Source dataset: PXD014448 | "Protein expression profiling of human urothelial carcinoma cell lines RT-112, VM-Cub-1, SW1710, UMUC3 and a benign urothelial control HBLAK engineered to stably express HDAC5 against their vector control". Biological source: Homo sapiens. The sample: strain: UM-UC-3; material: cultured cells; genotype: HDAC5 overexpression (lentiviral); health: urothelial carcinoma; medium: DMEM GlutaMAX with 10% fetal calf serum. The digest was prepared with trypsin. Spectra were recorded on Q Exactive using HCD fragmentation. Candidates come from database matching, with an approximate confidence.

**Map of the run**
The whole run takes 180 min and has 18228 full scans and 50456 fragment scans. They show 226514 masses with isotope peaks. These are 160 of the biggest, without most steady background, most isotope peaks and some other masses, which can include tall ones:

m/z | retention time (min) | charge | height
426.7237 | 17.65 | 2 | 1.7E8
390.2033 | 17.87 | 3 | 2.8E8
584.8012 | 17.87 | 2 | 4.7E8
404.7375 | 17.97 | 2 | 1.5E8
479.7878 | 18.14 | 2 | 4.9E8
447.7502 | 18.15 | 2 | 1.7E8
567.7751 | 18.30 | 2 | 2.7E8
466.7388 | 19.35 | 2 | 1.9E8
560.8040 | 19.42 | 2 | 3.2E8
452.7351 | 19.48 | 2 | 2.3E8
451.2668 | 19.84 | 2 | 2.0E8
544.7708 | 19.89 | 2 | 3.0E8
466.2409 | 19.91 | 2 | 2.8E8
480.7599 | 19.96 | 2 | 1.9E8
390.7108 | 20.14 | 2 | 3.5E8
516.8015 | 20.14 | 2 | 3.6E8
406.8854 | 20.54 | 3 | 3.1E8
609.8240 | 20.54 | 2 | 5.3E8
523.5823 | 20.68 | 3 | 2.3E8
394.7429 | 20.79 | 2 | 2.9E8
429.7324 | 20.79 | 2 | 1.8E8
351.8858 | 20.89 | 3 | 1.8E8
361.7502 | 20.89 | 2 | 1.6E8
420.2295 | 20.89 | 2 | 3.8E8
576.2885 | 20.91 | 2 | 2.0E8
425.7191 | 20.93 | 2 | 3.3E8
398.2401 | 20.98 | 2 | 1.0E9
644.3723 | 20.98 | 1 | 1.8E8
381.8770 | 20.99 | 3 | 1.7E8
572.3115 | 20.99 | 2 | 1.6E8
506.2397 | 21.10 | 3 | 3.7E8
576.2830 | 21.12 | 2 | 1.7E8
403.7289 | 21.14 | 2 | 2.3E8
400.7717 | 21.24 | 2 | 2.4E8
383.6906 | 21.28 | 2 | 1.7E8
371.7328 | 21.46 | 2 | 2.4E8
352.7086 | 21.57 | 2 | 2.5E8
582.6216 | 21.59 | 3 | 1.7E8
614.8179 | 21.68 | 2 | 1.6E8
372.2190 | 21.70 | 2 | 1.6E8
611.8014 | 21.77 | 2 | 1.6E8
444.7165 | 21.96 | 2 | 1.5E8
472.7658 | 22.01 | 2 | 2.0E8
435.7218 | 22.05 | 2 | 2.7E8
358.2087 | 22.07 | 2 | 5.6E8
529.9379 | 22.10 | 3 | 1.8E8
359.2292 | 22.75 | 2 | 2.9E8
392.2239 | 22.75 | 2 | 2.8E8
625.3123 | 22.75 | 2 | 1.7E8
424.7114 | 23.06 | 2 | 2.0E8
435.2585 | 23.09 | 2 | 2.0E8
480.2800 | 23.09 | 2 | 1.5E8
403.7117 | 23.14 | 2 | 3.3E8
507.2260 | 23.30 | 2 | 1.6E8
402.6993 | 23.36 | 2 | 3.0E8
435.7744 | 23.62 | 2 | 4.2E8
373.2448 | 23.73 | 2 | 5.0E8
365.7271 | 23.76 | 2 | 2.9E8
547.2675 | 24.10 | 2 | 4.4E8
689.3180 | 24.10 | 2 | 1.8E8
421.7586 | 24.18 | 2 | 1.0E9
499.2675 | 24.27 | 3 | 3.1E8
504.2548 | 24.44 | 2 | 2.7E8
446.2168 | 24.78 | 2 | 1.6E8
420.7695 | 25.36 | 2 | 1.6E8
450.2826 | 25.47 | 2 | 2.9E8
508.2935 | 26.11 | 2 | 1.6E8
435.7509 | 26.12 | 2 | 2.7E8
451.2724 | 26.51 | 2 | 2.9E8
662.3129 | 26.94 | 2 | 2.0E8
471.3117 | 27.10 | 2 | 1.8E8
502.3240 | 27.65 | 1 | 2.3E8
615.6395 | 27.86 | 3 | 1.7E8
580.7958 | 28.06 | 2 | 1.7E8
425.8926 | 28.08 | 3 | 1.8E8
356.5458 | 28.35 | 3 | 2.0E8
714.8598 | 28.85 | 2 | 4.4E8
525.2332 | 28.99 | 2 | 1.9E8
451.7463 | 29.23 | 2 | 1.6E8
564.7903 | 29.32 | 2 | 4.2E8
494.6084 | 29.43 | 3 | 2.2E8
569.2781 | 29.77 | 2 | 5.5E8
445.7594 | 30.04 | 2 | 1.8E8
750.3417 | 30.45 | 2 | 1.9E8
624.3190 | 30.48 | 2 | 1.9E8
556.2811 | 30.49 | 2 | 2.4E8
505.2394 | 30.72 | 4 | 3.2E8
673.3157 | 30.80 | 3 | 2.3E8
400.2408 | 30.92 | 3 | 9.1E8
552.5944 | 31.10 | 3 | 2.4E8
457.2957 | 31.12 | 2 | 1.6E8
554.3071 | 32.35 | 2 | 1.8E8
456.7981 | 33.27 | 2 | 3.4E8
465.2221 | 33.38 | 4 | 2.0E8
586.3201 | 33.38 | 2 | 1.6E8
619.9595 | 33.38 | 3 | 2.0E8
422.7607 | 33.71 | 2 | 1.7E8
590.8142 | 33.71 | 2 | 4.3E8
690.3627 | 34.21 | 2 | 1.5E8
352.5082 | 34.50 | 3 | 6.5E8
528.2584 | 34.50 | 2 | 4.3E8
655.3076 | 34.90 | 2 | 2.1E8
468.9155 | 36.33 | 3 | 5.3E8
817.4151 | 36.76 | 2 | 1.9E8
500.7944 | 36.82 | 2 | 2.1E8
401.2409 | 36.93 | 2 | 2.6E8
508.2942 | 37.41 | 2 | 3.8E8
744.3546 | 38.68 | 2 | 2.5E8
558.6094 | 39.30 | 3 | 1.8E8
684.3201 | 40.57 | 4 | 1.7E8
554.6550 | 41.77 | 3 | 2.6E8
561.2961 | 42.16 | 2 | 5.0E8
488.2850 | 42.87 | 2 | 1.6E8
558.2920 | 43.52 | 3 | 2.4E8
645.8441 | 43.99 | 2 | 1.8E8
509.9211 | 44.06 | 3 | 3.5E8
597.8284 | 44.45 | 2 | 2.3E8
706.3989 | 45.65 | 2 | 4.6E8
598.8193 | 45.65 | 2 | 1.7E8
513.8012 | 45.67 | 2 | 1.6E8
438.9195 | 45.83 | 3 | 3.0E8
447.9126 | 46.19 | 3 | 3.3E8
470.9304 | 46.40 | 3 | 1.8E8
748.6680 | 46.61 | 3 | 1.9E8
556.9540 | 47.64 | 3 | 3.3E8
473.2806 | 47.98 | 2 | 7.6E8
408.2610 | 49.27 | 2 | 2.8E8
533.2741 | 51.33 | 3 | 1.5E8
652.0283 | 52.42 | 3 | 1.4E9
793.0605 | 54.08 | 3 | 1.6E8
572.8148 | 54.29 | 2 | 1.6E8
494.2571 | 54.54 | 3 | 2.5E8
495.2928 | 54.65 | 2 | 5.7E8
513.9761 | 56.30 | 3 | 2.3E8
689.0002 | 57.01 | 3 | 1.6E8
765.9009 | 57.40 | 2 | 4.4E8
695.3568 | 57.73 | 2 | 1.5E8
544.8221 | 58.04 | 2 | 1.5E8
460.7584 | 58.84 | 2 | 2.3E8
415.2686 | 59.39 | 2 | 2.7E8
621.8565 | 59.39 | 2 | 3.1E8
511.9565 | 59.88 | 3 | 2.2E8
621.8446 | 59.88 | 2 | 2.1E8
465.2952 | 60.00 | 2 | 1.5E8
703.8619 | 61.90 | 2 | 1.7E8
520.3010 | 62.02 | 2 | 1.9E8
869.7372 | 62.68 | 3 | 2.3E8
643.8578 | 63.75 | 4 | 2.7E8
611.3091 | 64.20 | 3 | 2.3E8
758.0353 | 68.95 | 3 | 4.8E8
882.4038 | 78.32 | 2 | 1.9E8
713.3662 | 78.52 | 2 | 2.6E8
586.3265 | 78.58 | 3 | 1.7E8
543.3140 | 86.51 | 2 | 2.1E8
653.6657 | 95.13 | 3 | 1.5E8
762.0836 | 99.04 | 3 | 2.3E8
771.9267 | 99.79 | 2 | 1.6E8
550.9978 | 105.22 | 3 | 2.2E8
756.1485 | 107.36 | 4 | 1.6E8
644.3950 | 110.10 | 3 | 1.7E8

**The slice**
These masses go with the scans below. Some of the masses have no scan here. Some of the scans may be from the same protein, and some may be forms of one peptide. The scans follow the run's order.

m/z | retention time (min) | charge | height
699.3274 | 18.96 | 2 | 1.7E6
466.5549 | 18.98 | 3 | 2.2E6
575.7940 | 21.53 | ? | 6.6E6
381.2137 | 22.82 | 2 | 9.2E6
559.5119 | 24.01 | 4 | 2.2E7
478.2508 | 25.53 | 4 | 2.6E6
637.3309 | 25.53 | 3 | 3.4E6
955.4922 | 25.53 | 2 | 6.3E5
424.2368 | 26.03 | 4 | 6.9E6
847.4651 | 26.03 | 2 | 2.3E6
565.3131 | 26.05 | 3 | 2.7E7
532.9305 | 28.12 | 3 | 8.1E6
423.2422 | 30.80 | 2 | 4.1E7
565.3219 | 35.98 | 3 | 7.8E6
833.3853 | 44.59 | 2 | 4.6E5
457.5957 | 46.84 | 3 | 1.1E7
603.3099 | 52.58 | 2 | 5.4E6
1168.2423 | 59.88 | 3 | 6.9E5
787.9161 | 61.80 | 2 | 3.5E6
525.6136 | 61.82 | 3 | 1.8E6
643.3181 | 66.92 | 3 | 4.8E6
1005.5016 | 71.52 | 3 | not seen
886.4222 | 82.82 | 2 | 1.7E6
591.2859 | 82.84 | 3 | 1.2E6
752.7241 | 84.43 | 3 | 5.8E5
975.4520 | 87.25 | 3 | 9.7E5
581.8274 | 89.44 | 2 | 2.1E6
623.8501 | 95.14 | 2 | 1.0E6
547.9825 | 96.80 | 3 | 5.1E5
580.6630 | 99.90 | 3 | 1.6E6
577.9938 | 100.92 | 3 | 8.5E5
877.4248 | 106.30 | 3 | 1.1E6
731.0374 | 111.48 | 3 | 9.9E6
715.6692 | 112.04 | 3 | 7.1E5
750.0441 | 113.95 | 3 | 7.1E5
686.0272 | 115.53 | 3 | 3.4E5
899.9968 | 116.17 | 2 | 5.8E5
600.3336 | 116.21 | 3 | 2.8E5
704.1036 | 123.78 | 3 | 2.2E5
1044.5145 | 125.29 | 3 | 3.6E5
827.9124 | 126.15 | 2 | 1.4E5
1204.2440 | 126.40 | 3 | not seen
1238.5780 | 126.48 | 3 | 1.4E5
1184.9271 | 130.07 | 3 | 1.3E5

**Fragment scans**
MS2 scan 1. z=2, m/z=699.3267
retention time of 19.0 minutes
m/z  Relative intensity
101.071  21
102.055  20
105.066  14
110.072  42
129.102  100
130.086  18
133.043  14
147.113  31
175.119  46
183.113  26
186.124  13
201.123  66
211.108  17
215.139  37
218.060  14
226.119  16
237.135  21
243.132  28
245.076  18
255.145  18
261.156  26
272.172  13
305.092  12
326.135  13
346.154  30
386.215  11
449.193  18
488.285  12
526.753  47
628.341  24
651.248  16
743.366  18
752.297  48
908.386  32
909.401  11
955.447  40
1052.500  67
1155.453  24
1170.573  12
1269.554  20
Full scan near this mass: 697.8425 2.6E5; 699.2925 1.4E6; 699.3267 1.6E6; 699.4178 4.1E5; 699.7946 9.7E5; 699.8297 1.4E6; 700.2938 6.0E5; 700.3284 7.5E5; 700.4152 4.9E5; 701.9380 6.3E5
Fragment matches:
1052.500: y9
752.297: b7-H2O
526.753: y9²⁺
175.119: y1
955.447: y8
346.154: b3
628.341: y5
102.055: imm E
1269.554: y11
743.366: y6
255.145: y2-NH3
133.043: imm C(cam)
186.124: b2
272.172: y2
386.215: y3
Best hit: KGC(+57.02)PPDDIENPR [99%]
Source protein: Integrin beta-1 (ITGB1, P05556)
Further peaks fit a co-eluting peptide: LESC(+57.02)GVTSDNC(+57.02)R, charge 2, m/z 699.29; its peaks: b2 243.132, y3 449.193, y5 651.248, y8 908.386, y10 1155.453

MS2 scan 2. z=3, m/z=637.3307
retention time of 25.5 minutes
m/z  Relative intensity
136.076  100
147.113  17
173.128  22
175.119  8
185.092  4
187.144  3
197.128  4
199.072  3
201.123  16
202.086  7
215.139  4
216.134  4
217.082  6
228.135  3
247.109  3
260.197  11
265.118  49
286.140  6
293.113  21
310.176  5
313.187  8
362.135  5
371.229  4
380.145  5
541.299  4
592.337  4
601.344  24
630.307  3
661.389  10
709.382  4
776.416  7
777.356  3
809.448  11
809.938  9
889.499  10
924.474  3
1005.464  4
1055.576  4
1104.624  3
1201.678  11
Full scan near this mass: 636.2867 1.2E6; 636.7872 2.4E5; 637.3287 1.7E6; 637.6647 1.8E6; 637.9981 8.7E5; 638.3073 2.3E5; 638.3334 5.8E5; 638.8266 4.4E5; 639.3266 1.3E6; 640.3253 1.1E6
Fragment matches:
136.076: imm Y
265.118: a2
601.344: y11²⁺
173.128: int. SL-CO
293.113: b2
147.113: y1
201.123: int. SL
260.197: y2
1201.678: y11
889.499: y8
661.389: y6
313.187: int. PSK
776.416: y7
217.082: int. ES
380.145: b3
362.135: b3-H2O
197.128: int. LT-H2O
541.299: int. PSKLD
216.134: int. SK
185.092: int. PS
592.337: y11-H2O²⁺
371.229: y3-H2O
709.382: y13²⁺
215.139: int. LT
187.144: int. LT-CO
199.072: int. ES-H2O
1104.624: y10
Best hit: YESLTDPSKLDSGKELK [99%]
Source protein: Heat shock protein HSP 90-beta (HSP90AB1, P08238) (or a close relative)

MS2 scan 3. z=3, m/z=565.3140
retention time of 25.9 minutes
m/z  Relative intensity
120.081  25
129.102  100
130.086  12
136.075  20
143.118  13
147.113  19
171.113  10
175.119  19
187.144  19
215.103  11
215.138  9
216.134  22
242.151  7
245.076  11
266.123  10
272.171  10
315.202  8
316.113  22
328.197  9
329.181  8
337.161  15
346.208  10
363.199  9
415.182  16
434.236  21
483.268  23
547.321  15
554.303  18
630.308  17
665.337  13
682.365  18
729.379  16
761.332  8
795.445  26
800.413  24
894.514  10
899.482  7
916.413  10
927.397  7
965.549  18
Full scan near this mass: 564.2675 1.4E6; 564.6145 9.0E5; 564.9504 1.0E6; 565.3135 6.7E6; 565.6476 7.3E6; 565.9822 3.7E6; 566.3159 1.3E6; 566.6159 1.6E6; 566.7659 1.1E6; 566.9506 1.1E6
Fragment matches:
129.102: y1-H2O
795.445: y7
800.413: b8
483.268: y4
316.113: int. DEA
216.134: b2
147.113: y1
965.549: y9
682.365: y6
554.303: y5
630.308: b6
415.182: int. VDEA
729.379: b7
337.161: int. QAH
665.337: y6-NH3
143.118: int. AV-CO
130.086: y1-NH3
245.076: int. DE
215.103: int. VD
894.514: y8
266.123: int. HQ
171.113: int. AV
346.208: y3
328.197: y3-H2O
329.181: y3-NH3
315.202: b3
899.482: b9
242.151: int. LQ
Best hit: SKVDEAVAVLQAHQAK [99%]
Source protein: Polyadenylate-binding protein 1 (PABPC1, P11940) (or a close relative)

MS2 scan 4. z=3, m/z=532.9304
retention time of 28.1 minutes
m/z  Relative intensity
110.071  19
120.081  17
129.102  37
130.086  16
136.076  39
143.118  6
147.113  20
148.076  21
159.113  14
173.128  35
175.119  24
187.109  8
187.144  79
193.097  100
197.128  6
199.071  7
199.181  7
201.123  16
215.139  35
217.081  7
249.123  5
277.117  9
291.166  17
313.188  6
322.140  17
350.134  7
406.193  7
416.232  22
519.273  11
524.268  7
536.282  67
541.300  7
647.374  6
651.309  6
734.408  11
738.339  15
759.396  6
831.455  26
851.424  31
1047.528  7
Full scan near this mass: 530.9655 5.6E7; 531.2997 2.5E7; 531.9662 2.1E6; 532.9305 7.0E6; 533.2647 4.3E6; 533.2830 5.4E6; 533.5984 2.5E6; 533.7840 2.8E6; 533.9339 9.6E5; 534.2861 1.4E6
Fragment matches:
193.097: a1
187.144: int. LT-CO
136.076: imm Y
129.102: y1-H2O
215.139: int. LT
173.128: int. SL-CO
831.455: y8
416.232: y8²⁺
147.113: y1
322.140: a2
291.166: y3
201.123: int. SL
130.086: y1-NH3
519.273: y5
734.408: y7
187.109: y2-NH3
350.134: b2
1047.528: y10
524.268: y10²⁺
541.300: int. PSKLD
406.193: y4
217.081: int. ES
199.071: int. ES-H2O
313.188: int. PSK
647.374: y6
197.128: int. LT-H2O
Best hit: (+57.02)-YESLTDPSKLDSGK [75%]; anything else [25%]
Source protein: Heat shock protein HSP 90-beta (HSP90AB1, P08238) (or a close relative), if the peptide is right

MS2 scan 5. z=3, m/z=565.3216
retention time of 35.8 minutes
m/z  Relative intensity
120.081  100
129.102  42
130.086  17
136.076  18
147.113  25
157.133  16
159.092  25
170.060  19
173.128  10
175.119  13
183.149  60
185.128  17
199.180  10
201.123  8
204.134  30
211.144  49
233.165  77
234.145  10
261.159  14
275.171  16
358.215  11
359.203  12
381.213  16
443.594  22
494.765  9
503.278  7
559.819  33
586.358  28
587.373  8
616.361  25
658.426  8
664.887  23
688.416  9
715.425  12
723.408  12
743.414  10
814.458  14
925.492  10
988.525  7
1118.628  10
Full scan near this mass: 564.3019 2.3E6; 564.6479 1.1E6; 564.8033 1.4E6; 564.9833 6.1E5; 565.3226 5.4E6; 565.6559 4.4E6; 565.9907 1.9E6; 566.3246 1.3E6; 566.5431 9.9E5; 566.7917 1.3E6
Fragment matches: -
Best hit: unidentified

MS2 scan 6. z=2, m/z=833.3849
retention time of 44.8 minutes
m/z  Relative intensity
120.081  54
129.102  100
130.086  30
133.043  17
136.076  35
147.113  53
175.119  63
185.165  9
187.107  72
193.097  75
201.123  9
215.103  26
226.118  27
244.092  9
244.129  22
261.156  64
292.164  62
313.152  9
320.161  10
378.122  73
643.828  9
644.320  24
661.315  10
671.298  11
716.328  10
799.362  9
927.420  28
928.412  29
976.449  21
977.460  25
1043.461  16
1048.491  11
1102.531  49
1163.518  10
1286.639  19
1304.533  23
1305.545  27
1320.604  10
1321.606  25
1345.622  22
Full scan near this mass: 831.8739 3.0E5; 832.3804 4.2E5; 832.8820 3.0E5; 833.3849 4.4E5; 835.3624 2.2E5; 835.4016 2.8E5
Fragment matches: -
Best hit: unassigned

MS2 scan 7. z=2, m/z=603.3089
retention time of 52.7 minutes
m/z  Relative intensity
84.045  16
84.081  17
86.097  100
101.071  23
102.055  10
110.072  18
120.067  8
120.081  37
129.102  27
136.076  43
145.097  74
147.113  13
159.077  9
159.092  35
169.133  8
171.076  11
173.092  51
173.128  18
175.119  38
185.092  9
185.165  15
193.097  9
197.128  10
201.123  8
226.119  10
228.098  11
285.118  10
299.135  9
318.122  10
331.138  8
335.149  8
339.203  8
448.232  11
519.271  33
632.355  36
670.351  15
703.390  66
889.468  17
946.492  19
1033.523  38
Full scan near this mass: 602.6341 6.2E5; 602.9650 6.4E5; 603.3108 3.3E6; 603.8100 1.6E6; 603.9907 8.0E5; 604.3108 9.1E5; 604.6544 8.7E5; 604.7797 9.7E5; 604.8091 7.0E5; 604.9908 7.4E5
Fragment matches:
86.097: imm L/I
145.097: a2
703.390: y6
173.092: b2
175.119: y1
1033.523: y9
632.355: y5
159.092: imm W
519.271: y4
946.492: y8
889.468: y7
448.232: y3
318.122: y2-NH3
159.077: int. AS
299.135: b4-H2O
331.138: int. SGW
335.149: y2
Best hit: TASGWALALC(+57.02)R [99%]
Source protein: Aladin (AAAS, Q9NRG9)

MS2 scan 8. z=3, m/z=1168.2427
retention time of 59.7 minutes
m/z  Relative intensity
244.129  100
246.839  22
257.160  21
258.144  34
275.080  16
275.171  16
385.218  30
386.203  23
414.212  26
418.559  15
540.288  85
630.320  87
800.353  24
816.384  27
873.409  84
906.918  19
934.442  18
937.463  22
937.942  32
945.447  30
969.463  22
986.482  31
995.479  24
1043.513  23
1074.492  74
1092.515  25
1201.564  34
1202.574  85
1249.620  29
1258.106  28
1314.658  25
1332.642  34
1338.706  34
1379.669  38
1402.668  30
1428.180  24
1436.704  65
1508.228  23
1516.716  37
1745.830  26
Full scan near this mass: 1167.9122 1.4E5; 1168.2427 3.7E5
Fragment matches:
873.409: b9
1074.492: y20²⁺
258.144: y2-H2O
986.482: b10
1249.620: y24-NH3²⁺
1258.106: y24²⁺
1314.658: y25²⁺
1043.513: b11
969.463: b10-NH3
Best hit: TLNAEGTDALGPNVDGTSVSPGDTEPM(+15.99)IRALEEK with an M+2 precursor [40%]; TLNAEGTDALGPNVDGTSVSP(+15.99)GDTEPMIRALEEK with an M+2 precursor [15%]; anything else [45%]
Source protein: Cytospin-B (SPECC1, Q5M775), if the peptide is right

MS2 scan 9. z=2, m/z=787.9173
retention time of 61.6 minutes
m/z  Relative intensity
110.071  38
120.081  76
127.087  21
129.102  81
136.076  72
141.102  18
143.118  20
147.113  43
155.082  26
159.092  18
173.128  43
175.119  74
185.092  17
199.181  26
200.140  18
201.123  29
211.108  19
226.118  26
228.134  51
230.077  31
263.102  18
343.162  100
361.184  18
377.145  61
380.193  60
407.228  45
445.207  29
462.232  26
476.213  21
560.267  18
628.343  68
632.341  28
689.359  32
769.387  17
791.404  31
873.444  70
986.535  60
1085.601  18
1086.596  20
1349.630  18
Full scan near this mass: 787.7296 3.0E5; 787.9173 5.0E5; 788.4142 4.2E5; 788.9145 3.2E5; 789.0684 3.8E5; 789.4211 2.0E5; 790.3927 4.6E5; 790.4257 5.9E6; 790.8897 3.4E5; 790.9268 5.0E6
Fragment matches:
343.162: b3
129.102: y1-H2O
120.081: imm F
136.076: imm Y
873.444: y8
377.145: int. NDF
380.193: int. PGPQ
986.535: y9
228.134: b2
407.228: y3
147.113: y1
173.128: int. LS-CO
689.359: y6
230.077: int. ND
201.123: int. LS
632.341: y5
226.118: int. PQ
155.082: int. PG
476.213: int. NDFV
127.087: int. PG-CO
1086.596: y10 M+1
211.108: b2-NH3
1085.601: y10
200.140: a2
263.102: int. DF
185.092: int. SP
769.387: y7-NH3
Best hit: INDFVLSPGPQPYK [99%]
Source protein: Eukaryotic translation initiation factor 2A (EIF2A, Q9BY44)

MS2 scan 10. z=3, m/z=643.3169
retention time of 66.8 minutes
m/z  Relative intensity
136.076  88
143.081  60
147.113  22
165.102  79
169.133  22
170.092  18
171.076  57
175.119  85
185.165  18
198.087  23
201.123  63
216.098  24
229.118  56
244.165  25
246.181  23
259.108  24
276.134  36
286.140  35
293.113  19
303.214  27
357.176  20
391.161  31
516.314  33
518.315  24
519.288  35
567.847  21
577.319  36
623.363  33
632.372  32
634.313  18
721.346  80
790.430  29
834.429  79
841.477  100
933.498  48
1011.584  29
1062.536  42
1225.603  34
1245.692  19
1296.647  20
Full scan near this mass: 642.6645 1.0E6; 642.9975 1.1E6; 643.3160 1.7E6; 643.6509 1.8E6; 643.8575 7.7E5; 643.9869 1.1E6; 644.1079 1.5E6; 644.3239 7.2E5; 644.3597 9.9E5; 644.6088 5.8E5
Fragment matches:
136.076: imm Y
175.119: y1
721.346: y6
834.429: y7
201.123: int. LS
143.081: int. AA
229.118: int. DL
933.498: y8
1062.536: y9
276.134: b2
286.140: int. DLG
519.288: y4
1225.603: y10
391.161: b3
303.214: y2
259.108: b2-NH3
1296.647: y11
357.176: int. QDL
293.113: int. YE
634.313: y5
Best hit: FQDLGAAYEVLSDSEKR [99%]
Source protein: DnaJ homolog subfamily B member 11 (DNAJB11, Q9UBS4)

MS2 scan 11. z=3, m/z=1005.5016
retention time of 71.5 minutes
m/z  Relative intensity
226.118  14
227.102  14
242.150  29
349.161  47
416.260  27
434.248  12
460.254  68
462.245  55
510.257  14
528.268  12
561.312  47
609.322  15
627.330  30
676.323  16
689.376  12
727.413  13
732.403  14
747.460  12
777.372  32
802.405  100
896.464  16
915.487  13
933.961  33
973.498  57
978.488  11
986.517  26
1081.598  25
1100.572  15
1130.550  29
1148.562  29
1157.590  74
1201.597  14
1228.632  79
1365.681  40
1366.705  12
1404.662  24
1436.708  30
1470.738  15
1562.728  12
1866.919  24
Fragment matches:
802.405: y7
1228.632: y12
1157.590: y11
462.245: b4
349.161: b3
561.312: b5
1365.681: y13
933.961: y17²⁺
1436.708: y14
1130.550: b11-H2O
242.150: int. QI
1148.562: b11
416.260: y3
986.517: y9
1866.919: y17
1100.572: y10
915.487: y8
689.376: b6
434.248: a4
Best hit: (+57.02)-GPHLVQSDGTVPFWAHAGNAIPSSDQIR [70%]; anything else [30%]
Source protein: Protein ERGIC-53 (LMAN1, P49257), if the peptide is right

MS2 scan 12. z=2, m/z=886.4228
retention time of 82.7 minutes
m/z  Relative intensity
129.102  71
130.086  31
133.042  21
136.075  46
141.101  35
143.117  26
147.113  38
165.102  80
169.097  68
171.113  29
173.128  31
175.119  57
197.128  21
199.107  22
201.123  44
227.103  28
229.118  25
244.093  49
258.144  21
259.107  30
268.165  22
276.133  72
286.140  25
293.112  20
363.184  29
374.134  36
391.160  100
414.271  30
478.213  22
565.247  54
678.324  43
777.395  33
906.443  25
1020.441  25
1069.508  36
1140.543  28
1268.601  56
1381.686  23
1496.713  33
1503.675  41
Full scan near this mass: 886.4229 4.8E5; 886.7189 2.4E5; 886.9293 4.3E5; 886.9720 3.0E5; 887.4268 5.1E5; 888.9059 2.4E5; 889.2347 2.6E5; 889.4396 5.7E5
Against scan 10, the neutral mass is about 156.10 Da lighter. Recurring here: that scan's b2 and b3. Moved by the same mass: scan 10's y2 to 147.113 (y1 here), y4 to 363.184 (y3 here), y5 to 478.213 (y4 here), y6 to 565.247 (y5 here), y7 to 678.324 (y6 here).
Fragment matches:
391.160: b3
276.133: b2
129.102: y1-H2O
1268.601: y12
565.247: y5
244.093: int. QD
136.075: imm Y
201.123: int. LS
678.324: y6
147.113: y1
374.134: b3-NH3
1069.508: y9
777.395: y7
1496.713: b14
173.128: int. LS-CO
130.086: y1-NH3
259.107: b2-NH3
363.184: y3
171.113: int. LG
1140.543: y10
143.117: int. LG-CO
229.118: int. DL
906.443: y8
286.140: int. DLG
1381.686: y13
478.213: y4
258.144: y2-H2O
293.112: int. YE
Best hit: FQDLGAAYEVLSDSEK [99%]
Source protein: DnaJ homolog subfamily B member 11 (DNAJB11, Q9UBS4)

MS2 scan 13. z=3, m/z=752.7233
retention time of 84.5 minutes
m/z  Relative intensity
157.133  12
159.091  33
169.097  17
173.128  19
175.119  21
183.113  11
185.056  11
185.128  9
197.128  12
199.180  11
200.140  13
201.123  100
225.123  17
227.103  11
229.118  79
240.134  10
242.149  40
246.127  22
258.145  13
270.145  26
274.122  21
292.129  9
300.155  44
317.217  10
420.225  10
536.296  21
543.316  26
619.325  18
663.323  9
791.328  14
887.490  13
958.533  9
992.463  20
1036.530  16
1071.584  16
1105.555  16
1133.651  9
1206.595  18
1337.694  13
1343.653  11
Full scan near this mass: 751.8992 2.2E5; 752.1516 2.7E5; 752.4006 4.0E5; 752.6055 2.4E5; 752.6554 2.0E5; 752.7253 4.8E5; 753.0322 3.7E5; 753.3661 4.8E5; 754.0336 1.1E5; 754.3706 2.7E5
Fragment matches:
242.149: b2
225.123: b2-NH3
1036.530: y9
258.145: y2-H2O
1337.694: y12
Best hit: LQLC(+57.02)YQLTTVGKFEEAVEK [60%]; anything else [40%]
Source protein: Coatomer subunit alpha (COPA, P53621), if the peptide is right
Further peaks fit a co-eluting peptide: DLALSEGDIHTLGC(+57.02)GVAQC(+57.02)LK, charge 3, m/z 753.03; its peaks: b2 229.118, b3 300.155, y3 420.225, y5 619.325, y9 992.463, y10 1105.555, y11 1206.595, y12 1343.653

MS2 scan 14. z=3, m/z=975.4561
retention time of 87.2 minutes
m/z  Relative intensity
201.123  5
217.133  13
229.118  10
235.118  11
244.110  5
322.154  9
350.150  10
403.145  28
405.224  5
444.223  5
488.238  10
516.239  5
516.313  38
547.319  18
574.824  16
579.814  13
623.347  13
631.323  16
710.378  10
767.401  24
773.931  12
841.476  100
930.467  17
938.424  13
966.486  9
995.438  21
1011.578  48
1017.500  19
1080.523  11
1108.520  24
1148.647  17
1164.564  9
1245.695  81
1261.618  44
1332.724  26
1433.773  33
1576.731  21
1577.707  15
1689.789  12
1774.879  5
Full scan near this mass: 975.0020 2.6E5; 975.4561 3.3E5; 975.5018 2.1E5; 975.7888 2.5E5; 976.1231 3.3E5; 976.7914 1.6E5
Fragment matches:
1261.618: y12
767.401: y8
1576.731: y15
1017.500: y10
547.319: y6
930.467: y9
1689.789: y16
710.378: y7
1164.564: y11
444.223: b4
Best hit: IGWSLDSC(+57.02)STQLGEEPFSYGYGGTGKK [90%]
Source protein: Heterogeneous nuclear ribonucleoprotein U-like protein 1 (HNRNPUL1, Q9BUJ2)
Further peaks fit a co-eluting peptide: GTEDITSPHGIPLDLLDR, charge 2, m/z 975.00; its peaks: b4 403.145, y4 516.313, y7 841.476, b9 938.424, b10 995.438, y9 1011.578, b11 1108.520, y10 1148.647, y11 1245.695, y12 1332.724, y13 1433.773, b17 1774.879

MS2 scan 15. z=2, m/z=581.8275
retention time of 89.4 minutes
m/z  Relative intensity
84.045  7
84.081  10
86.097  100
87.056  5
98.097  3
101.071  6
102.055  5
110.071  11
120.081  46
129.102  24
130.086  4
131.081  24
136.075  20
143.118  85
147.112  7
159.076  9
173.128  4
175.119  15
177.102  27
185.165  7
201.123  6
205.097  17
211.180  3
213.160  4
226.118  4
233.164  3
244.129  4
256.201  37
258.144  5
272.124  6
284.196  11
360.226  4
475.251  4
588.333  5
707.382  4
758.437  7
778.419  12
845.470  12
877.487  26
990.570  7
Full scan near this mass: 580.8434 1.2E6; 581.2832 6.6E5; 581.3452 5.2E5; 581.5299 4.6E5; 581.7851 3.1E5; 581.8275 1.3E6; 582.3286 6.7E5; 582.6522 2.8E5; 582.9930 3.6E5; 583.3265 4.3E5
Fragment matches:
86.097: imm L/I
120.081: imm F
177.102: a2
129.102: y1-H2O
205.097: b2
845.470: y8
284.196: int. GLL
84.081: imm K-NH3
758.437: y7
147.112: y1
588.333: y5
87.056: imm N
258.144: int. LSG
475.251: y4
130.086: y1-NH3
360.226: y3
Best hit: GFLSGLLDNVK [99%]
Source protein: Mitochondrial import inner membrane translocase subunit TIM44 (TIMM44, O43615)

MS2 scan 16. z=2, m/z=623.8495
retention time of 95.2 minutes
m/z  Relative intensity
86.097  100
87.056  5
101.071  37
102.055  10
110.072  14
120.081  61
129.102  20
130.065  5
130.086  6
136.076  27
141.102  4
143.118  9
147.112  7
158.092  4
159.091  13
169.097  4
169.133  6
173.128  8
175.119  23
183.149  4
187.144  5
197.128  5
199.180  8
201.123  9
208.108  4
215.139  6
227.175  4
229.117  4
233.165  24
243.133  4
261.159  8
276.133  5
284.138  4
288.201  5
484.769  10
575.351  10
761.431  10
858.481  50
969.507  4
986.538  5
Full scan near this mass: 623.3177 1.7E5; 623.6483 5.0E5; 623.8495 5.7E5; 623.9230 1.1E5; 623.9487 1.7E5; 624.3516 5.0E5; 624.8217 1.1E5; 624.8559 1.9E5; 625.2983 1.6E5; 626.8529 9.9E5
Fragment matches:
86.097: imm L/I
120.081: imm F
858.481: y7
101.071: imm Q
233.165: a2
175.119: y1
159.091: imm W
761.431: y6
575.351: y5
484.769: y8-H2O²⁺
201.123: int. SL
199.180: int. LL-CO
173.128: int. SL-CO
261.159: b2
986.538: y8
288.201: y2
276.133: int. FQ
969.507: y8-NH3
158.092: y1-NH3
284.138: int. PW
227.175: int. LL
Best hit: LFQPWSSLLR [99%]
Source protein: E3 ubiquitin-protein ligase CBL (CBL, P22681)

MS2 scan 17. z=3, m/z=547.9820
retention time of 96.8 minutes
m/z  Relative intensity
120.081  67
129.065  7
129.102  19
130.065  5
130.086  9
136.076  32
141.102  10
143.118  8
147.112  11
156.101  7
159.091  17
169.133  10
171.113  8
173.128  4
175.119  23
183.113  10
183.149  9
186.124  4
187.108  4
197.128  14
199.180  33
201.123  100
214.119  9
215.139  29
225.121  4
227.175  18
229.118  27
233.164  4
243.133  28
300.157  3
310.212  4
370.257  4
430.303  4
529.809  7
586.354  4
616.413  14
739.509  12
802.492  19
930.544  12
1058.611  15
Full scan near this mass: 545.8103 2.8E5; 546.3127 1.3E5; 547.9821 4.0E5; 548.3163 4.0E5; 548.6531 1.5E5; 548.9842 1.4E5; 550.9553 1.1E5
Fragment matches:
201.123: a2
229.118: b2
129.102: y1-H2O
802.492: y6
159.091: imm W
1058.611: y9
616.413: y5
930.544: y7
147.112: y1
130.086: y1-NH3
529.809: y9²⁺
586.354: y10²⁺
300.157: int. EIG
Best hit: DILEIGAQWSILRK [99%]
Source protein: 26S proteasome non-ATPase regulatory subunit 8 (PSMD8, P48556)

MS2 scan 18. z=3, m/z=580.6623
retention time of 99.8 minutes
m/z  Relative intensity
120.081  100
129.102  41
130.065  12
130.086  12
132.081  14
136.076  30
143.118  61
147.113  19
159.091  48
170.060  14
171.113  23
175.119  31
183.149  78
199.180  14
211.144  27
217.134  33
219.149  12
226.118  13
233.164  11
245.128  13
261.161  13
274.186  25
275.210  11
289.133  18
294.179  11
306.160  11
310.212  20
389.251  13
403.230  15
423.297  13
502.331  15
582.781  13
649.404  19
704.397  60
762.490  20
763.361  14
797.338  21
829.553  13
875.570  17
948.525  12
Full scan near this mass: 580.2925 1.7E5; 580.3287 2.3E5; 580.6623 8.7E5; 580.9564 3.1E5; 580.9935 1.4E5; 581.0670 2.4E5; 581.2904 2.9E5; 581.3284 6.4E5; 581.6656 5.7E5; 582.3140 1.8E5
Fragment matches:
120.081: imm F
159.091: imm W
129.102: y1-H2O
762.490: y6
147.113: y1
649.404: y5
875.570: y7
502.331: y4
389.251: y3
130.086: y1-NH3
306.160: a2
275.210: y2
Best hit: WFTETSIILFLNKK [99%]
Source protein: Guanine nucleotide-binding protein G(i) subunit alpha-3 (GNAI3, P08754)

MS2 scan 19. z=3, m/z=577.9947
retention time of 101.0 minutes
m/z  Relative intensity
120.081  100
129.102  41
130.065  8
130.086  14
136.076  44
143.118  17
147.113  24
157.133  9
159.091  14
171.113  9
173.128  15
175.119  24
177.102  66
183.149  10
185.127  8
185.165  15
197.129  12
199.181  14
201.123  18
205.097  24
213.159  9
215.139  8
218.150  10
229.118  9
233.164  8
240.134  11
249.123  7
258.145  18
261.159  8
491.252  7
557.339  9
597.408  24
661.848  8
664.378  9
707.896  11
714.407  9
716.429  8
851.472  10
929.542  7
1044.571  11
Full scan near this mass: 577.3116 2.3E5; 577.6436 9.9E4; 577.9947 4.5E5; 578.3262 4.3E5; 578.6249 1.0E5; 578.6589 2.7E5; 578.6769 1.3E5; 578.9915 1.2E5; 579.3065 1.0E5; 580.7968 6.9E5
Relative to scan 15, this peptide measures about 569.32 Da heavier. The peaks in common include that scan's b2 and y1. Moved by the same mass: scan 15's y3 to 929.542 (y8 here), y4 to 1044.571 (y9 here).
Fragment matches:
120.081: imm F
177.102: a2
129.102: y1-H2O
147.113: y1
205.097: b2
201.123: y2-NH3
258.145: int. LSG
143.118: int. GL-CO
130.086: y1-NH3
240.134: int. LSG-H2O
1044.571: y9
707.896: y13²⁺
218.150: y2
664.378: y12²⁺
157.133: int. LA-CO
171.113: int. GL
229.118: int. LD
261.159: int. FL
716.429: y6
185.127: int. LA
233.164: int. FL-CO
929.542: y8
Best hit: GFLSGLLDNVKQELAK [99%]
Source protein: Mitochondrial import inner membrane translocase subunit TIM44 (TIMM44, O43615)

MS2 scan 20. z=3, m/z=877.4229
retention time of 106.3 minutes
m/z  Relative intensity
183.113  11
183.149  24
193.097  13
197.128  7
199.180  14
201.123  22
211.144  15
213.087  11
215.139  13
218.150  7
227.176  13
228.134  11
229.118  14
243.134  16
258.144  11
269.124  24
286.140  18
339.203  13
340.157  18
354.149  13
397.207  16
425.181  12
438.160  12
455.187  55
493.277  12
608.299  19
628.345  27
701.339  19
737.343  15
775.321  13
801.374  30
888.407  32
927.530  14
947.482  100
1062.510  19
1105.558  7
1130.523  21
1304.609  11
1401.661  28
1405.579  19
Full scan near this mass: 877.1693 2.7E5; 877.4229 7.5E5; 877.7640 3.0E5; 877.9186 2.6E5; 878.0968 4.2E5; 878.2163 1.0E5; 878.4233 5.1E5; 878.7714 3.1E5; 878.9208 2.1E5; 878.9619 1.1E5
Fragment matches:
947.482: y8
455.187: int. PGNAD
888.407: b7
1401.661: y13
183.149: int. PL-CO
269.124: int. PGN
201.123: y2-NH3
1130.523: b9
608.299: y5
1062.510: y9
701.339: y13²⁺
397.207: int. ADPL
243.134: int. IE
211.144: int. PL
737.343: y6
229.118: int. EV
199.180: int. LI-CO
215.139: int. IE-CO
775.321: b6
227.176: int. LI
493.277: y4
213.087: int. DP
1304.609: y12
258.144: int. KE
183.113: y3²⁺
197.128: int. VP
218.150: y2
Best hit: DDTKEWLIEVPGNADPLEDQFAK [99%]
Source protein: Ribosome biogenesis regulatory protein homolog (RRS1, Q15050)

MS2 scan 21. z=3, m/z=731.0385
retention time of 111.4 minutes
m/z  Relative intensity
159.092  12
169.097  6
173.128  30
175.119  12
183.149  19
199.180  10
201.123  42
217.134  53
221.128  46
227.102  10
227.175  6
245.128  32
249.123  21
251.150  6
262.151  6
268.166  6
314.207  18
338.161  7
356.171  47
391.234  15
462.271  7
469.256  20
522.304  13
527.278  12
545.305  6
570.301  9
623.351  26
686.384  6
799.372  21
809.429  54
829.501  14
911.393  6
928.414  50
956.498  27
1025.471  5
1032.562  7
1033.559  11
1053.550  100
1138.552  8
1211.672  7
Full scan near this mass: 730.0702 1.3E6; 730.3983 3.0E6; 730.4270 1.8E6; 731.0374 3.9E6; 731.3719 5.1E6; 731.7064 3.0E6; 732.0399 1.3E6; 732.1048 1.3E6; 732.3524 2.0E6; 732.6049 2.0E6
Fragment matches:
1053.550: y8
809.429: y6
217.134: int. PF-CO
928.414: b8
356.171: b3
221.128: int. TF-CO
201.123: int. LS
245.128: int. PF
173.128: int. LS-CO
956.498: y7
623.351: y5
799.372: b7
249.123: int. TF
469.256: b4
522.304: y4
159.092: imm W
175.119: y1
527.278: y8²⁺
227.102: int. EP
570.301: b5
1138.552: b10
338.161: b3-H2O
911.393: b8-NH3
251.150: int. HI
262.151: y2
1025.471: b9
Best hit: AFHITNDEPIPFWTFLSR [99%]
Source protein: Sterol-4-alpha-carboxylate 3-dehydrogenase, decarboxylating (NSDHL, Q15738)

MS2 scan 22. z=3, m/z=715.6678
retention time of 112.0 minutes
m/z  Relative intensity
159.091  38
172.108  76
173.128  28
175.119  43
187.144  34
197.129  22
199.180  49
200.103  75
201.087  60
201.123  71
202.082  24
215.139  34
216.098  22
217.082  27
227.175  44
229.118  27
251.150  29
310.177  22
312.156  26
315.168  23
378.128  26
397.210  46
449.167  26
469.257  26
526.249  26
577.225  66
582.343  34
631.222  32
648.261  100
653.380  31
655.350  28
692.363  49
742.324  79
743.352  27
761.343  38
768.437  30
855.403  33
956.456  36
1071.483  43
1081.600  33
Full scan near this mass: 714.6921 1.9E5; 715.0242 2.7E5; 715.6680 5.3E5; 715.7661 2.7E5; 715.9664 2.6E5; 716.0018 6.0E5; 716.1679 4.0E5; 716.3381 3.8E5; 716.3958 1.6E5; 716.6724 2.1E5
Fragment matches:
648.261: b6
742.324: y6
172.108: a2
200.103: b2
201.123: int. LS
577.225: b5
201.087: int. AE
397.210: y3
1071.483: y9
761.343: b7
956.456: y8
215.139: int. TL
187.144: int. TL-CO
855.403: y7
173.128: int. LS-CO
217.082: int. DT
229.118: int. LD
378.128: int. FDD
526.249: y4
449.167: int. AFDD
310.177: y2
197.129: int. TL-H2O
Best hit: (+57.02)-AAFDDAIAELDTLSEESYK [75%]; anything else [25%]
Source protein: 14-3-3 protein epsilon (YWHAE, P62258), if the peptide is right

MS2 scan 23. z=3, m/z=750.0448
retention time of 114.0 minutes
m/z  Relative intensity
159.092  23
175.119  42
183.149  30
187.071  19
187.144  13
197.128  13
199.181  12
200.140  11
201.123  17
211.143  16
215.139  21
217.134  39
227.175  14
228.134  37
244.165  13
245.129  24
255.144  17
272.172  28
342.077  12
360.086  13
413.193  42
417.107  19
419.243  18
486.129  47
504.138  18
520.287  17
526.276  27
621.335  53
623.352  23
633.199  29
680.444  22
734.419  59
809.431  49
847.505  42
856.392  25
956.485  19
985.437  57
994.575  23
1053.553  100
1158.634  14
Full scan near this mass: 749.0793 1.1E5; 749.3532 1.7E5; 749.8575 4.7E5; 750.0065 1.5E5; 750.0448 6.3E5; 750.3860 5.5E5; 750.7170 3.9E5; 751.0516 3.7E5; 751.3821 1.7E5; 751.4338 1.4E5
Compared with scan 21, the neutral mass is about 57.02 Da heavier. Shared peaks include that scan's y1, y5, y6 and y8. Shifted by that mass: that scan's b3 to 413.193, b4 to 526.276, b7 to 856.392, b8 to 985.437.
Fragment matches:
1053.553: y8
985.437: b8
809.431: y6
175.119: y1
413.193: b3
526.276: b4
856.392: b7
623.352: y5
159.092: imm W
Best hit: (+57.02)-AFHITNDEPIPFWTFLSR [65%]; AFH(+57.02)ITNDEPIPFWTFLSR [10%]; anything else [25%]
Source protein: Sterol-4-alpha-carboxylate 3-dehydrogenase, decarboxylating (NSDHL, Q15738), if the peptide is right

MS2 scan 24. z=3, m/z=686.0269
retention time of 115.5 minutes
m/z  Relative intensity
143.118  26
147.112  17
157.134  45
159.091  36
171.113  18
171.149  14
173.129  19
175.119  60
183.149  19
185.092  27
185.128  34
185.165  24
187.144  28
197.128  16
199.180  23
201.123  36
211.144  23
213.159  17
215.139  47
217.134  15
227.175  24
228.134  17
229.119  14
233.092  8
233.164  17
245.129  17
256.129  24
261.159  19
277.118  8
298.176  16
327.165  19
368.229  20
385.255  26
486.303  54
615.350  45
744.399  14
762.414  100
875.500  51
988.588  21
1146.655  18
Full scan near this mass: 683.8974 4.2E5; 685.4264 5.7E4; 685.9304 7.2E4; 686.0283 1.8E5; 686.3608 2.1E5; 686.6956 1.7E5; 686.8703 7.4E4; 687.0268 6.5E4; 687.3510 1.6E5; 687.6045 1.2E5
Fragment matches:
762.414: y6
175.119: y1
486.303: y4
875.500: y7
615.350: y5
157.134: a2
185.128: b2
385.255: y3
143.118: int. AV-CO
227.175: int. II
199.180: int. II-CO
211.144: int. PL
988.588: y8
368.229: y3-NH3
183.149: int. PL-CO
261.159: int. IF
171.113: int. AV
1146.655: y10
233.164: int. IF-CO
744.399: y6-H2O
277.118: int. FE
Best hit: ALMTAVC(+57.02)YSAIIFETPLR [99%]
Source protein: Eukaryotic translation initiation factor 4 gamma 1 (EIF4G1, Q04637)

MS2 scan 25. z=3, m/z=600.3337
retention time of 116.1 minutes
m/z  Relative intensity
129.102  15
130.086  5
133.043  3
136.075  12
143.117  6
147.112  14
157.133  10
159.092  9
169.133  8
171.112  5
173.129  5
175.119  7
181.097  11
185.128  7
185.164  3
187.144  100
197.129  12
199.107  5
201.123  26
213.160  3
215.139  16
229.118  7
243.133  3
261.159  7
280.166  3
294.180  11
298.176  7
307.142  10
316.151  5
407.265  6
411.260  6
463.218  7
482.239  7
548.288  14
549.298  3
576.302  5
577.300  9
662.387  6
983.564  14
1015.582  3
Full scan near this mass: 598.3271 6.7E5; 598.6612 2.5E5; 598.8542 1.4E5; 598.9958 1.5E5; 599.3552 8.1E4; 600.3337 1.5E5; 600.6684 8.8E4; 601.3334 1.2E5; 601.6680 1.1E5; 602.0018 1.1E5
Fragment matches:
201.123: a2
129.102: y1-H2O
147.112: y1
548.288: y5
307.142: y2
229.118: b2
298.176: a3
411.260: int. LPTV
407.265: int. VLPP
130.086: y1-NH3
133.043: imm C(cam)
Best hit: DLPTVLPPGFTIGAIC(+57.02)K [90%]
Source protein: Porphobilinogen deaminase (HMBS, P08397)

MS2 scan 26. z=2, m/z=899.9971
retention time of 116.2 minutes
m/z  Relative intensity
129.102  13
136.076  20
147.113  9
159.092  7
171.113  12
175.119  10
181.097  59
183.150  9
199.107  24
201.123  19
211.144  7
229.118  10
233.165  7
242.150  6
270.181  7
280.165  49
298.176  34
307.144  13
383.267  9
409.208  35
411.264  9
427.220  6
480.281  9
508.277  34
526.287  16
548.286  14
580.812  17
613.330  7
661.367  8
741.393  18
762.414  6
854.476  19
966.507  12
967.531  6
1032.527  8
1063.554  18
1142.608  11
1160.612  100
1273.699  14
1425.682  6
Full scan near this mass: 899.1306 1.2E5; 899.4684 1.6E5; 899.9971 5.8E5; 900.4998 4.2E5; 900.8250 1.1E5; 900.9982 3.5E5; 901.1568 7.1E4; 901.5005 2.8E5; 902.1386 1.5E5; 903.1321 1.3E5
Same neutral mass as scan 25, at another charge and at about the same time. Recurring here: scan 25's b2, y1, y2 and y5.
Fragment matches:
1160.612: y11
181.097: int. PT-H2O
409.208: b4-H2O
508.277: b5-H2O
298.176: a3
199.107: int. PT
201.123: a2
1063.554: y10
580.812: y11²⁺
526.287: b5
548.286: y5
1273.699: y12
129.102: y1-H2O
307.144: y2
171.113: int. IG
966.507: y9
1142.608: y11-H2O
229.118: b2
183.150: int. LP-CO
147.113: y1
661.367: y6
211.144: int. LP
613.330: int. PPGFTI
427.220: b4
762.414: y7
242.150: int. IGA
Best hit: DLPTVLPPGFTIGAIC(+57.02)K [99%]
Source protein: Porphobilinogen deaminase (HMBS, P08397)

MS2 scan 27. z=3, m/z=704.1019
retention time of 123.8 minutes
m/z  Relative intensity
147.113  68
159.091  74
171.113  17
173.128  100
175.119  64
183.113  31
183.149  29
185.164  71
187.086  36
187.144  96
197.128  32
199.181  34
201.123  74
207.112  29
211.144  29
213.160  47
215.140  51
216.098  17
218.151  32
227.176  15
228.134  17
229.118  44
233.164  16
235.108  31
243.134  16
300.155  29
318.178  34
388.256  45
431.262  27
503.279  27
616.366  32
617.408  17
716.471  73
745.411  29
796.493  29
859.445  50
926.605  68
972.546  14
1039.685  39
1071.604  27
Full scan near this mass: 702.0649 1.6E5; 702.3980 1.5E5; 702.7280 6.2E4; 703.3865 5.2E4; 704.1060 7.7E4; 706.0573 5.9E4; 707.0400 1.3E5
Fragment matches:
201.123: y2-NH3
716.471: b6
147.113: y1
926.605: b8
859.445: y8
388.256: y4
1039.685: b9
616.366: y6
218.151: y2
796.493: b7-NH3
745.411: y7
1071.604: y10
503.279: y5
617.408: b5
972.546: y9
Best hit: KYILVVPLIVINELDGLAK [99%]
Source protein: Telomerase-binding protein EST1A (SMG6, Q86US8)

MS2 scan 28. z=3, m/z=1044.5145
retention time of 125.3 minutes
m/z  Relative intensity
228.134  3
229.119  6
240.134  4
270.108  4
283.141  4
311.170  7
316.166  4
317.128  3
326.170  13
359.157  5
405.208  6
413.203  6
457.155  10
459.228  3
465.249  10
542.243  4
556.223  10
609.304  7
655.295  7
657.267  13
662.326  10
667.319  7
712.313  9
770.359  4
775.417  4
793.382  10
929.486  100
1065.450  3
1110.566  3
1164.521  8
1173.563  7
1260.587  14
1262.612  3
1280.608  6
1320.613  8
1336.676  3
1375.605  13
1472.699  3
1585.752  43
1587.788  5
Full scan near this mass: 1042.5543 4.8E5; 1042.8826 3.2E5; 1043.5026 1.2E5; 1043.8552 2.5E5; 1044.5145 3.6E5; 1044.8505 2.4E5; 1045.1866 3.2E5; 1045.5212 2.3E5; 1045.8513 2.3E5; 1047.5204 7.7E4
Fragment matches:
929.486: y8
1585.752: y14
1260.587: y11
1375.605: y12
326.170: int. PLD
556.223: int. PDDEV
465.249: y8²⁺
662.326: y5
793.382: y14²⁺
457.155: int. PDDE
1320.613: b12
1164.521: b10
655.295: int. PDDEVV
609.304: b5
1173.563: y10
413.203: int. PLDS
229.119: int. EV
775.417: y6
270.108: int. DPG
542.243: int. PLDSE
316.166: b3-H2O
1065.450: b9
Best hit: VSFFQPDDEVVGILPLDSEDPGLC(+57.02)EVVR [90%]
Source protein: Quinone oxidoreductase-like protein 1 (CRYZL1, O95825)

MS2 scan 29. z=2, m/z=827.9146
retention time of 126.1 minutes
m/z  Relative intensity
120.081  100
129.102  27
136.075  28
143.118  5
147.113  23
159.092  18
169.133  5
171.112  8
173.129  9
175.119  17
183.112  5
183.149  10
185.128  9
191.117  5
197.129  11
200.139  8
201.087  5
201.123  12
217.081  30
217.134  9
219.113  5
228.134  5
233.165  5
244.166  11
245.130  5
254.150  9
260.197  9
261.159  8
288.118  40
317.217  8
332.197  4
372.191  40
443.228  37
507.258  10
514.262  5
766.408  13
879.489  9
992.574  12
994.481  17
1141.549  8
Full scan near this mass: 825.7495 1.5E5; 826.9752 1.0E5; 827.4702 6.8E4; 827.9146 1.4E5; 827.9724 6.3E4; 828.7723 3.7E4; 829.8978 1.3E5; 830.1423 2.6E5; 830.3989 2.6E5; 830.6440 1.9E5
Fragment matches:
120.081: imm F
372.191: b3
443.228: b4
129.102: y1-H2O
147.113: y1
994.481: y9
201.123: int. SL
197.129: a2
507.258: y4
173.129: int. SL-CO
260.197: y2
261.159: int. LF
1141.549: y10
191.117: int. FA-CO
514.262: b5
233.165: int. LF-CO
219.113: int. FA
183.112: int. SL-H2O
332.197: int. LFA
Best hit: (-17.03)-QLFAAFGTLTDC(+57.02)SLK [99%]
Source protein: Probable RNA-binding protein 19 (RBM19, Q9Y4C8)
Further peaks fit a co-eluting peptide: SEALFLLLSNFTGLK, charge 2, m/z 826.97; its peaks: b2 217.081, b3 288.118, y3 317.217, y7 766.408, y8 879.489, y9 992.574

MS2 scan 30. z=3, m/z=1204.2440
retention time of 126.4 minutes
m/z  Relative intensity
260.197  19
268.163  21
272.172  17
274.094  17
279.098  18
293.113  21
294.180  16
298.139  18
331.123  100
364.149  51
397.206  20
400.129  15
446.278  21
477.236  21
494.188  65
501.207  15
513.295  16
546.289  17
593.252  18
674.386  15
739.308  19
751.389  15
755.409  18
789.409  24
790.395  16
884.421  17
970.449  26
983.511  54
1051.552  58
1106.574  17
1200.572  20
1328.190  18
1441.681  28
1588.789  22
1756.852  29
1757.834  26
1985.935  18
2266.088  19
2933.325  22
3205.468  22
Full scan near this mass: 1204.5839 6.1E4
Fragment matches:
331.123: b3
494.188: b4
364.149: int. YEA
1756.852: y15
1441.681: y12
789.409: y6
446.278: y3
477.236: int. YEAL
260.197: y2
593.252: b5
674.386: y5
Best hit: NTDYVYEALLNTDIDIDSLEADSHLDEVWIK with an M+1 precursor [85%]; NTDYVYEALLN(+0.98)TDIDIDSLEADSHLDEVWIK [5%]
Source protein: Translation initiation factor IF-2, mitochondrial (MTIF2, P46199)

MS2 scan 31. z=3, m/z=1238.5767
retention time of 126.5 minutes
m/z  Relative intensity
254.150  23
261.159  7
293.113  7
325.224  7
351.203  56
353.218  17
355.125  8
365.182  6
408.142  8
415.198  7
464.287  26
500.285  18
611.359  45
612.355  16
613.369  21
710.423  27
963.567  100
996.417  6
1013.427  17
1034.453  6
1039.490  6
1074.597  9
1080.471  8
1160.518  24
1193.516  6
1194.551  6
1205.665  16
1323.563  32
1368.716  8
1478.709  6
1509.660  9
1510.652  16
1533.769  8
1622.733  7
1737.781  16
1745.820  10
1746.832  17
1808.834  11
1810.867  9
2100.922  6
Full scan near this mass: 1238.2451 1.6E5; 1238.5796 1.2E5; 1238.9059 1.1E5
Fragment matches:
963.567: y9
351.203: y3
611.359: y5
1323.563: b11
710.423: y6
464.287: y4
1160.518: b10
254.150: int. PGV
613.369: int. PGVVFL
500.285: int. PGVVF
353.218: int. PGVV
1013.427: b9
1510.652: b12 M+1
1205.665: y11
1737.781: b14
1745.820: b29-H2O²⁺
1074.597: y10-NH3
1509.660: b12
408.142: int. YED
355.125: b4-H2O
1368.716: y12
293.113: int. YE
261.159: int. FL
415.198: int. WLD
1622.733: b13
996.417: b9-NH3
2100.922: b17
Best hit: GADEEQVFHFYWLDAYEDQYNQPGVVFLFGK with an M+2 precursor [90%]
Source protein: DNA polymerase alpha catalytic subunit (POLA1, P09884)

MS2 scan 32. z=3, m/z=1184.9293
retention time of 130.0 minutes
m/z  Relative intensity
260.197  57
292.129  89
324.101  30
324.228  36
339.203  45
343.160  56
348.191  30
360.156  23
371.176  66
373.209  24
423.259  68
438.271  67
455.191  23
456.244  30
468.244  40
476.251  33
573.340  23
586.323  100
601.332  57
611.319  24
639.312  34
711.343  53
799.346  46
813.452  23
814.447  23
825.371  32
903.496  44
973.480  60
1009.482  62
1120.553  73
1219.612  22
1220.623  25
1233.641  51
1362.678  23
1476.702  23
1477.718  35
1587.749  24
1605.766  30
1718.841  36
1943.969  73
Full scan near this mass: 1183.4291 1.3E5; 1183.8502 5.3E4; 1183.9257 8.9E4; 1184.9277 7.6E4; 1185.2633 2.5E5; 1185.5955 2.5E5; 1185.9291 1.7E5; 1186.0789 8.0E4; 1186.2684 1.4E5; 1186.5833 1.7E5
Fragment matches:
586.323: y4
292.129: int. YQ
1943.969: y15
1120.553: y8
423.259: y3
438.271: int. PIIN
371.176: int. C(+57.02)PI
1009.482: b8
973.480: y7
260.197: y2
601.332: int. PIINY
1233.641: y9
799.346: b6
339.203: int. PQL
468.244: int. PQLE
324.228: int. IPI
1718.841: y13
1477.718: y11 M+1
639.312: b5
476.251: b4
324.101: int. YC(+57.02)
348.191: b3
1605.766: y12
1220.623: b10 M+1
1587.749: y12-H2O
611.319: a5
1476.702: y11
1362.678: y10
813.452: y6
455.191: int. YQY
1219.612: b10
Best hit: ALYQYC(+57.02)PIPIINYPQLENELFC(+57.02)NIYYLK [99%]
Source protein: DnaJ homolog subfamily C member 13 (DNAJC13, O75165)

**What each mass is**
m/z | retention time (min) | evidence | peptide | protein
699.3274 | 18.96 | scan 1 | KGC(+57.02)PPDDIENPR | ITGB1
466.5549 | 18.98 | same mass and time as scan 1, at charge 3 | KGC(+57.02)PPDDIENPR | ITGB1
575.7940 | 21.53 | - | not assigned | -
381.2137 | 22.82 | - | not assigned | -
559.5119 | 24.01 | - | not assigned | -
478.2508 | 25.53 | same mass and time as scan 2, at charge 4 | YESLTDPSKLDSGKELK | HSP90AB1 (or a close relative)
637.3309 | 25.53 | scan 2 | YESLTDPSKLDSGKELK | HSP90AB1 (or a close relative)
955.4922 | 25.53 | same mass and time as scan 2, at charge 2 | YESLTDPSKLDSGKELK | HSP90AB1 (or a close relative)
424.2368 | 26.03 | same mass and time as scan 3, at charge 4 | SKVDEAVAVLQAHQAK | PABPC1 (or a close relative)
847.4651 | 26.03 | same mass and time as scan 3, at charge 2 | SKVDEAVAVLQAHQAK | PABPC1 (or a close relative)
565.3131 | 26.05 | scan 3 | SKVDEAVAVLQAHQAK | PABPC1 (or a close relative)
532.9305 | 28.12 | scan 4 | (+57.02)-YESLTDPSKLDSGK (uncertain) | HSP90AB1 (or a close relative), if the peptide is right
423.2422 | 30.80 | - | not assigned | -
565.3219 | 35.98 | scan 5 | not assigned | -
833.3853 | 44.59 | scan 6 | not assigned | -
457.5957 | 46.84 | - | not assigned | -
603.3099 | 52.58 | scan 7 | TASGWALALC(+57.02)R | AAAS
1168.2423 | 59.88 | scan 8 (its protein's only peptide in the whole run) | TLNAEGTDALGPNVDGTSVSPGDTEPM(+15.99)IRALEEK with an M+2 precursor (only a guess) | SPECC1, if the peptide is right (rests on one peptide)
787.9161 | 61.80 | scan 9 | INDFVLSPGPQPYK | EIF2A
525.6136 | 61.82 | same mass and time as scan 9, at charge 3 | INDFVLSPGPQPYK | EIF2A
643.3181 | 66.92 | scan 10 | FQDLGAAYEVLSDSEKR | DNAJB11
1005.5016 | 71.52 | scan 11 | (+57.02)-GPHLVQSDGTVPFWAHAGNAIPSSDQIR (uncertain) | LMAN1, if the peptide is right
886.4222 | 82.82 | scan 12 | FQDLGAAYEVLSDSEK | DNAJB11
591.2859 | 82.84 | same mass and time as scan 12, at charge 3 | FQDLGAAYEVLSDSEK | DNAJB11
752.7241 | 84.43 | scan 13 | LQLC(+57.02)YQLTTVGKFEEAVEK (uncertain) | COPA, if the peptide is right
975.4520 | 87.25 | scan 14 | IGWSLDSC(+57.02)STQLGEEPFSYGYGGTGKK | HNRNPUL1
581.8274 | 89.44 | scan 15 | GFLSGLLDNVK | TIMM44
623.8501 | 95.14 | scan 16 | LFQPWSSLLR | CBL
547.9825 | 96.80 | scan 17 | DILEIGAQWSILRK | PSMD8
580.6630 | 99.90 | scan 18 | WFTETSIILFLNKK | GNAI3
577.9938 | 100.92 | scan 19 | GFLSGLLDNVKQELAK | TIMM44
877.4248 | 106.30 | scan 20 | DDTKEWLIEVPGNADPLEDQFAK | RRS1
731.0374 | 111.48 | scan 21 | AFHITNDEPIPFWTFLSR | NSDHL
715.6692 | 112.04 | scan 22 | (+57.02)-AAFDDAIAELDTLSEESYK (uncertain) | YWHAE, if the peptide is right
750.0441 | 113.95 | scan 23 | (+57.02)-AFHITNDEPIPFWTFLSR (uncertain) | NSDHL, if the peptide is right
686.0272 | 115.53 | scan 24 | ALMTAVC(+57.02)YSAIIFETPLR | EIF4G1
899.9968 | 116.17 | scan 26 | DLPTVLPPGFTIGAIC(+57.02)K | HMBS
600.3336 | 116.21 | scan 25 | DLPTVLPPGFTIGAIC(+57.02)K | HMBS
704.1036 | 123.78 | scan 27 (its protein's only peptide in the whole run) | KYILVVPLIVINELDGLAK | SMG6 (rests on one peptide)
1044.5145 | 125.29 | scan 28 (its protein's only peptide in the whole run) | VSFFQPDDEVVGILPLDSEDPGLC(+57.02)EVVR | CRYZL1 (rests on one peptide)
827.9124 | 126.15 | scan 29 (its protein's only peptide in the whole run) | (-17.03)-QLFAAFGTLTDC(+57.02)SLK | RBM19 (rests on one peptide)
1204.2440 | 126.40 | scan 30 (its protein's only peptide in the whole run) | NTDYVYEALLNTDIDIDSLEADSHLDEVWIK with an M+1 precursor | MTIF2 (rests on one peptide)
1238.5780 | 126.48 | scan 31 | GADEEQVFHFYWLDAYEDQYNQPGVVFLFGK with an M+2 precursor | POLA1
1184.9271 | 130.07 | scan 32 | ALYQYC(+57.02)PIPIINYPQLENELFC(+57.02)NIYYLK | DNAJC13

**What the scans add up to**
- Scans 10 and 12: 2 peptides of DnaJ homolog subfamily B member 11 (DNAJB11, Q9UBS4). These scans cover residues 67-83 of its 358 residues.
- Scans 15 and 19: 2 peptides of Mitochondrial import inner membrane translocase subunit TIM44 (TIMM44, O43615). These scans cover residues 58-73 of its 452 residues.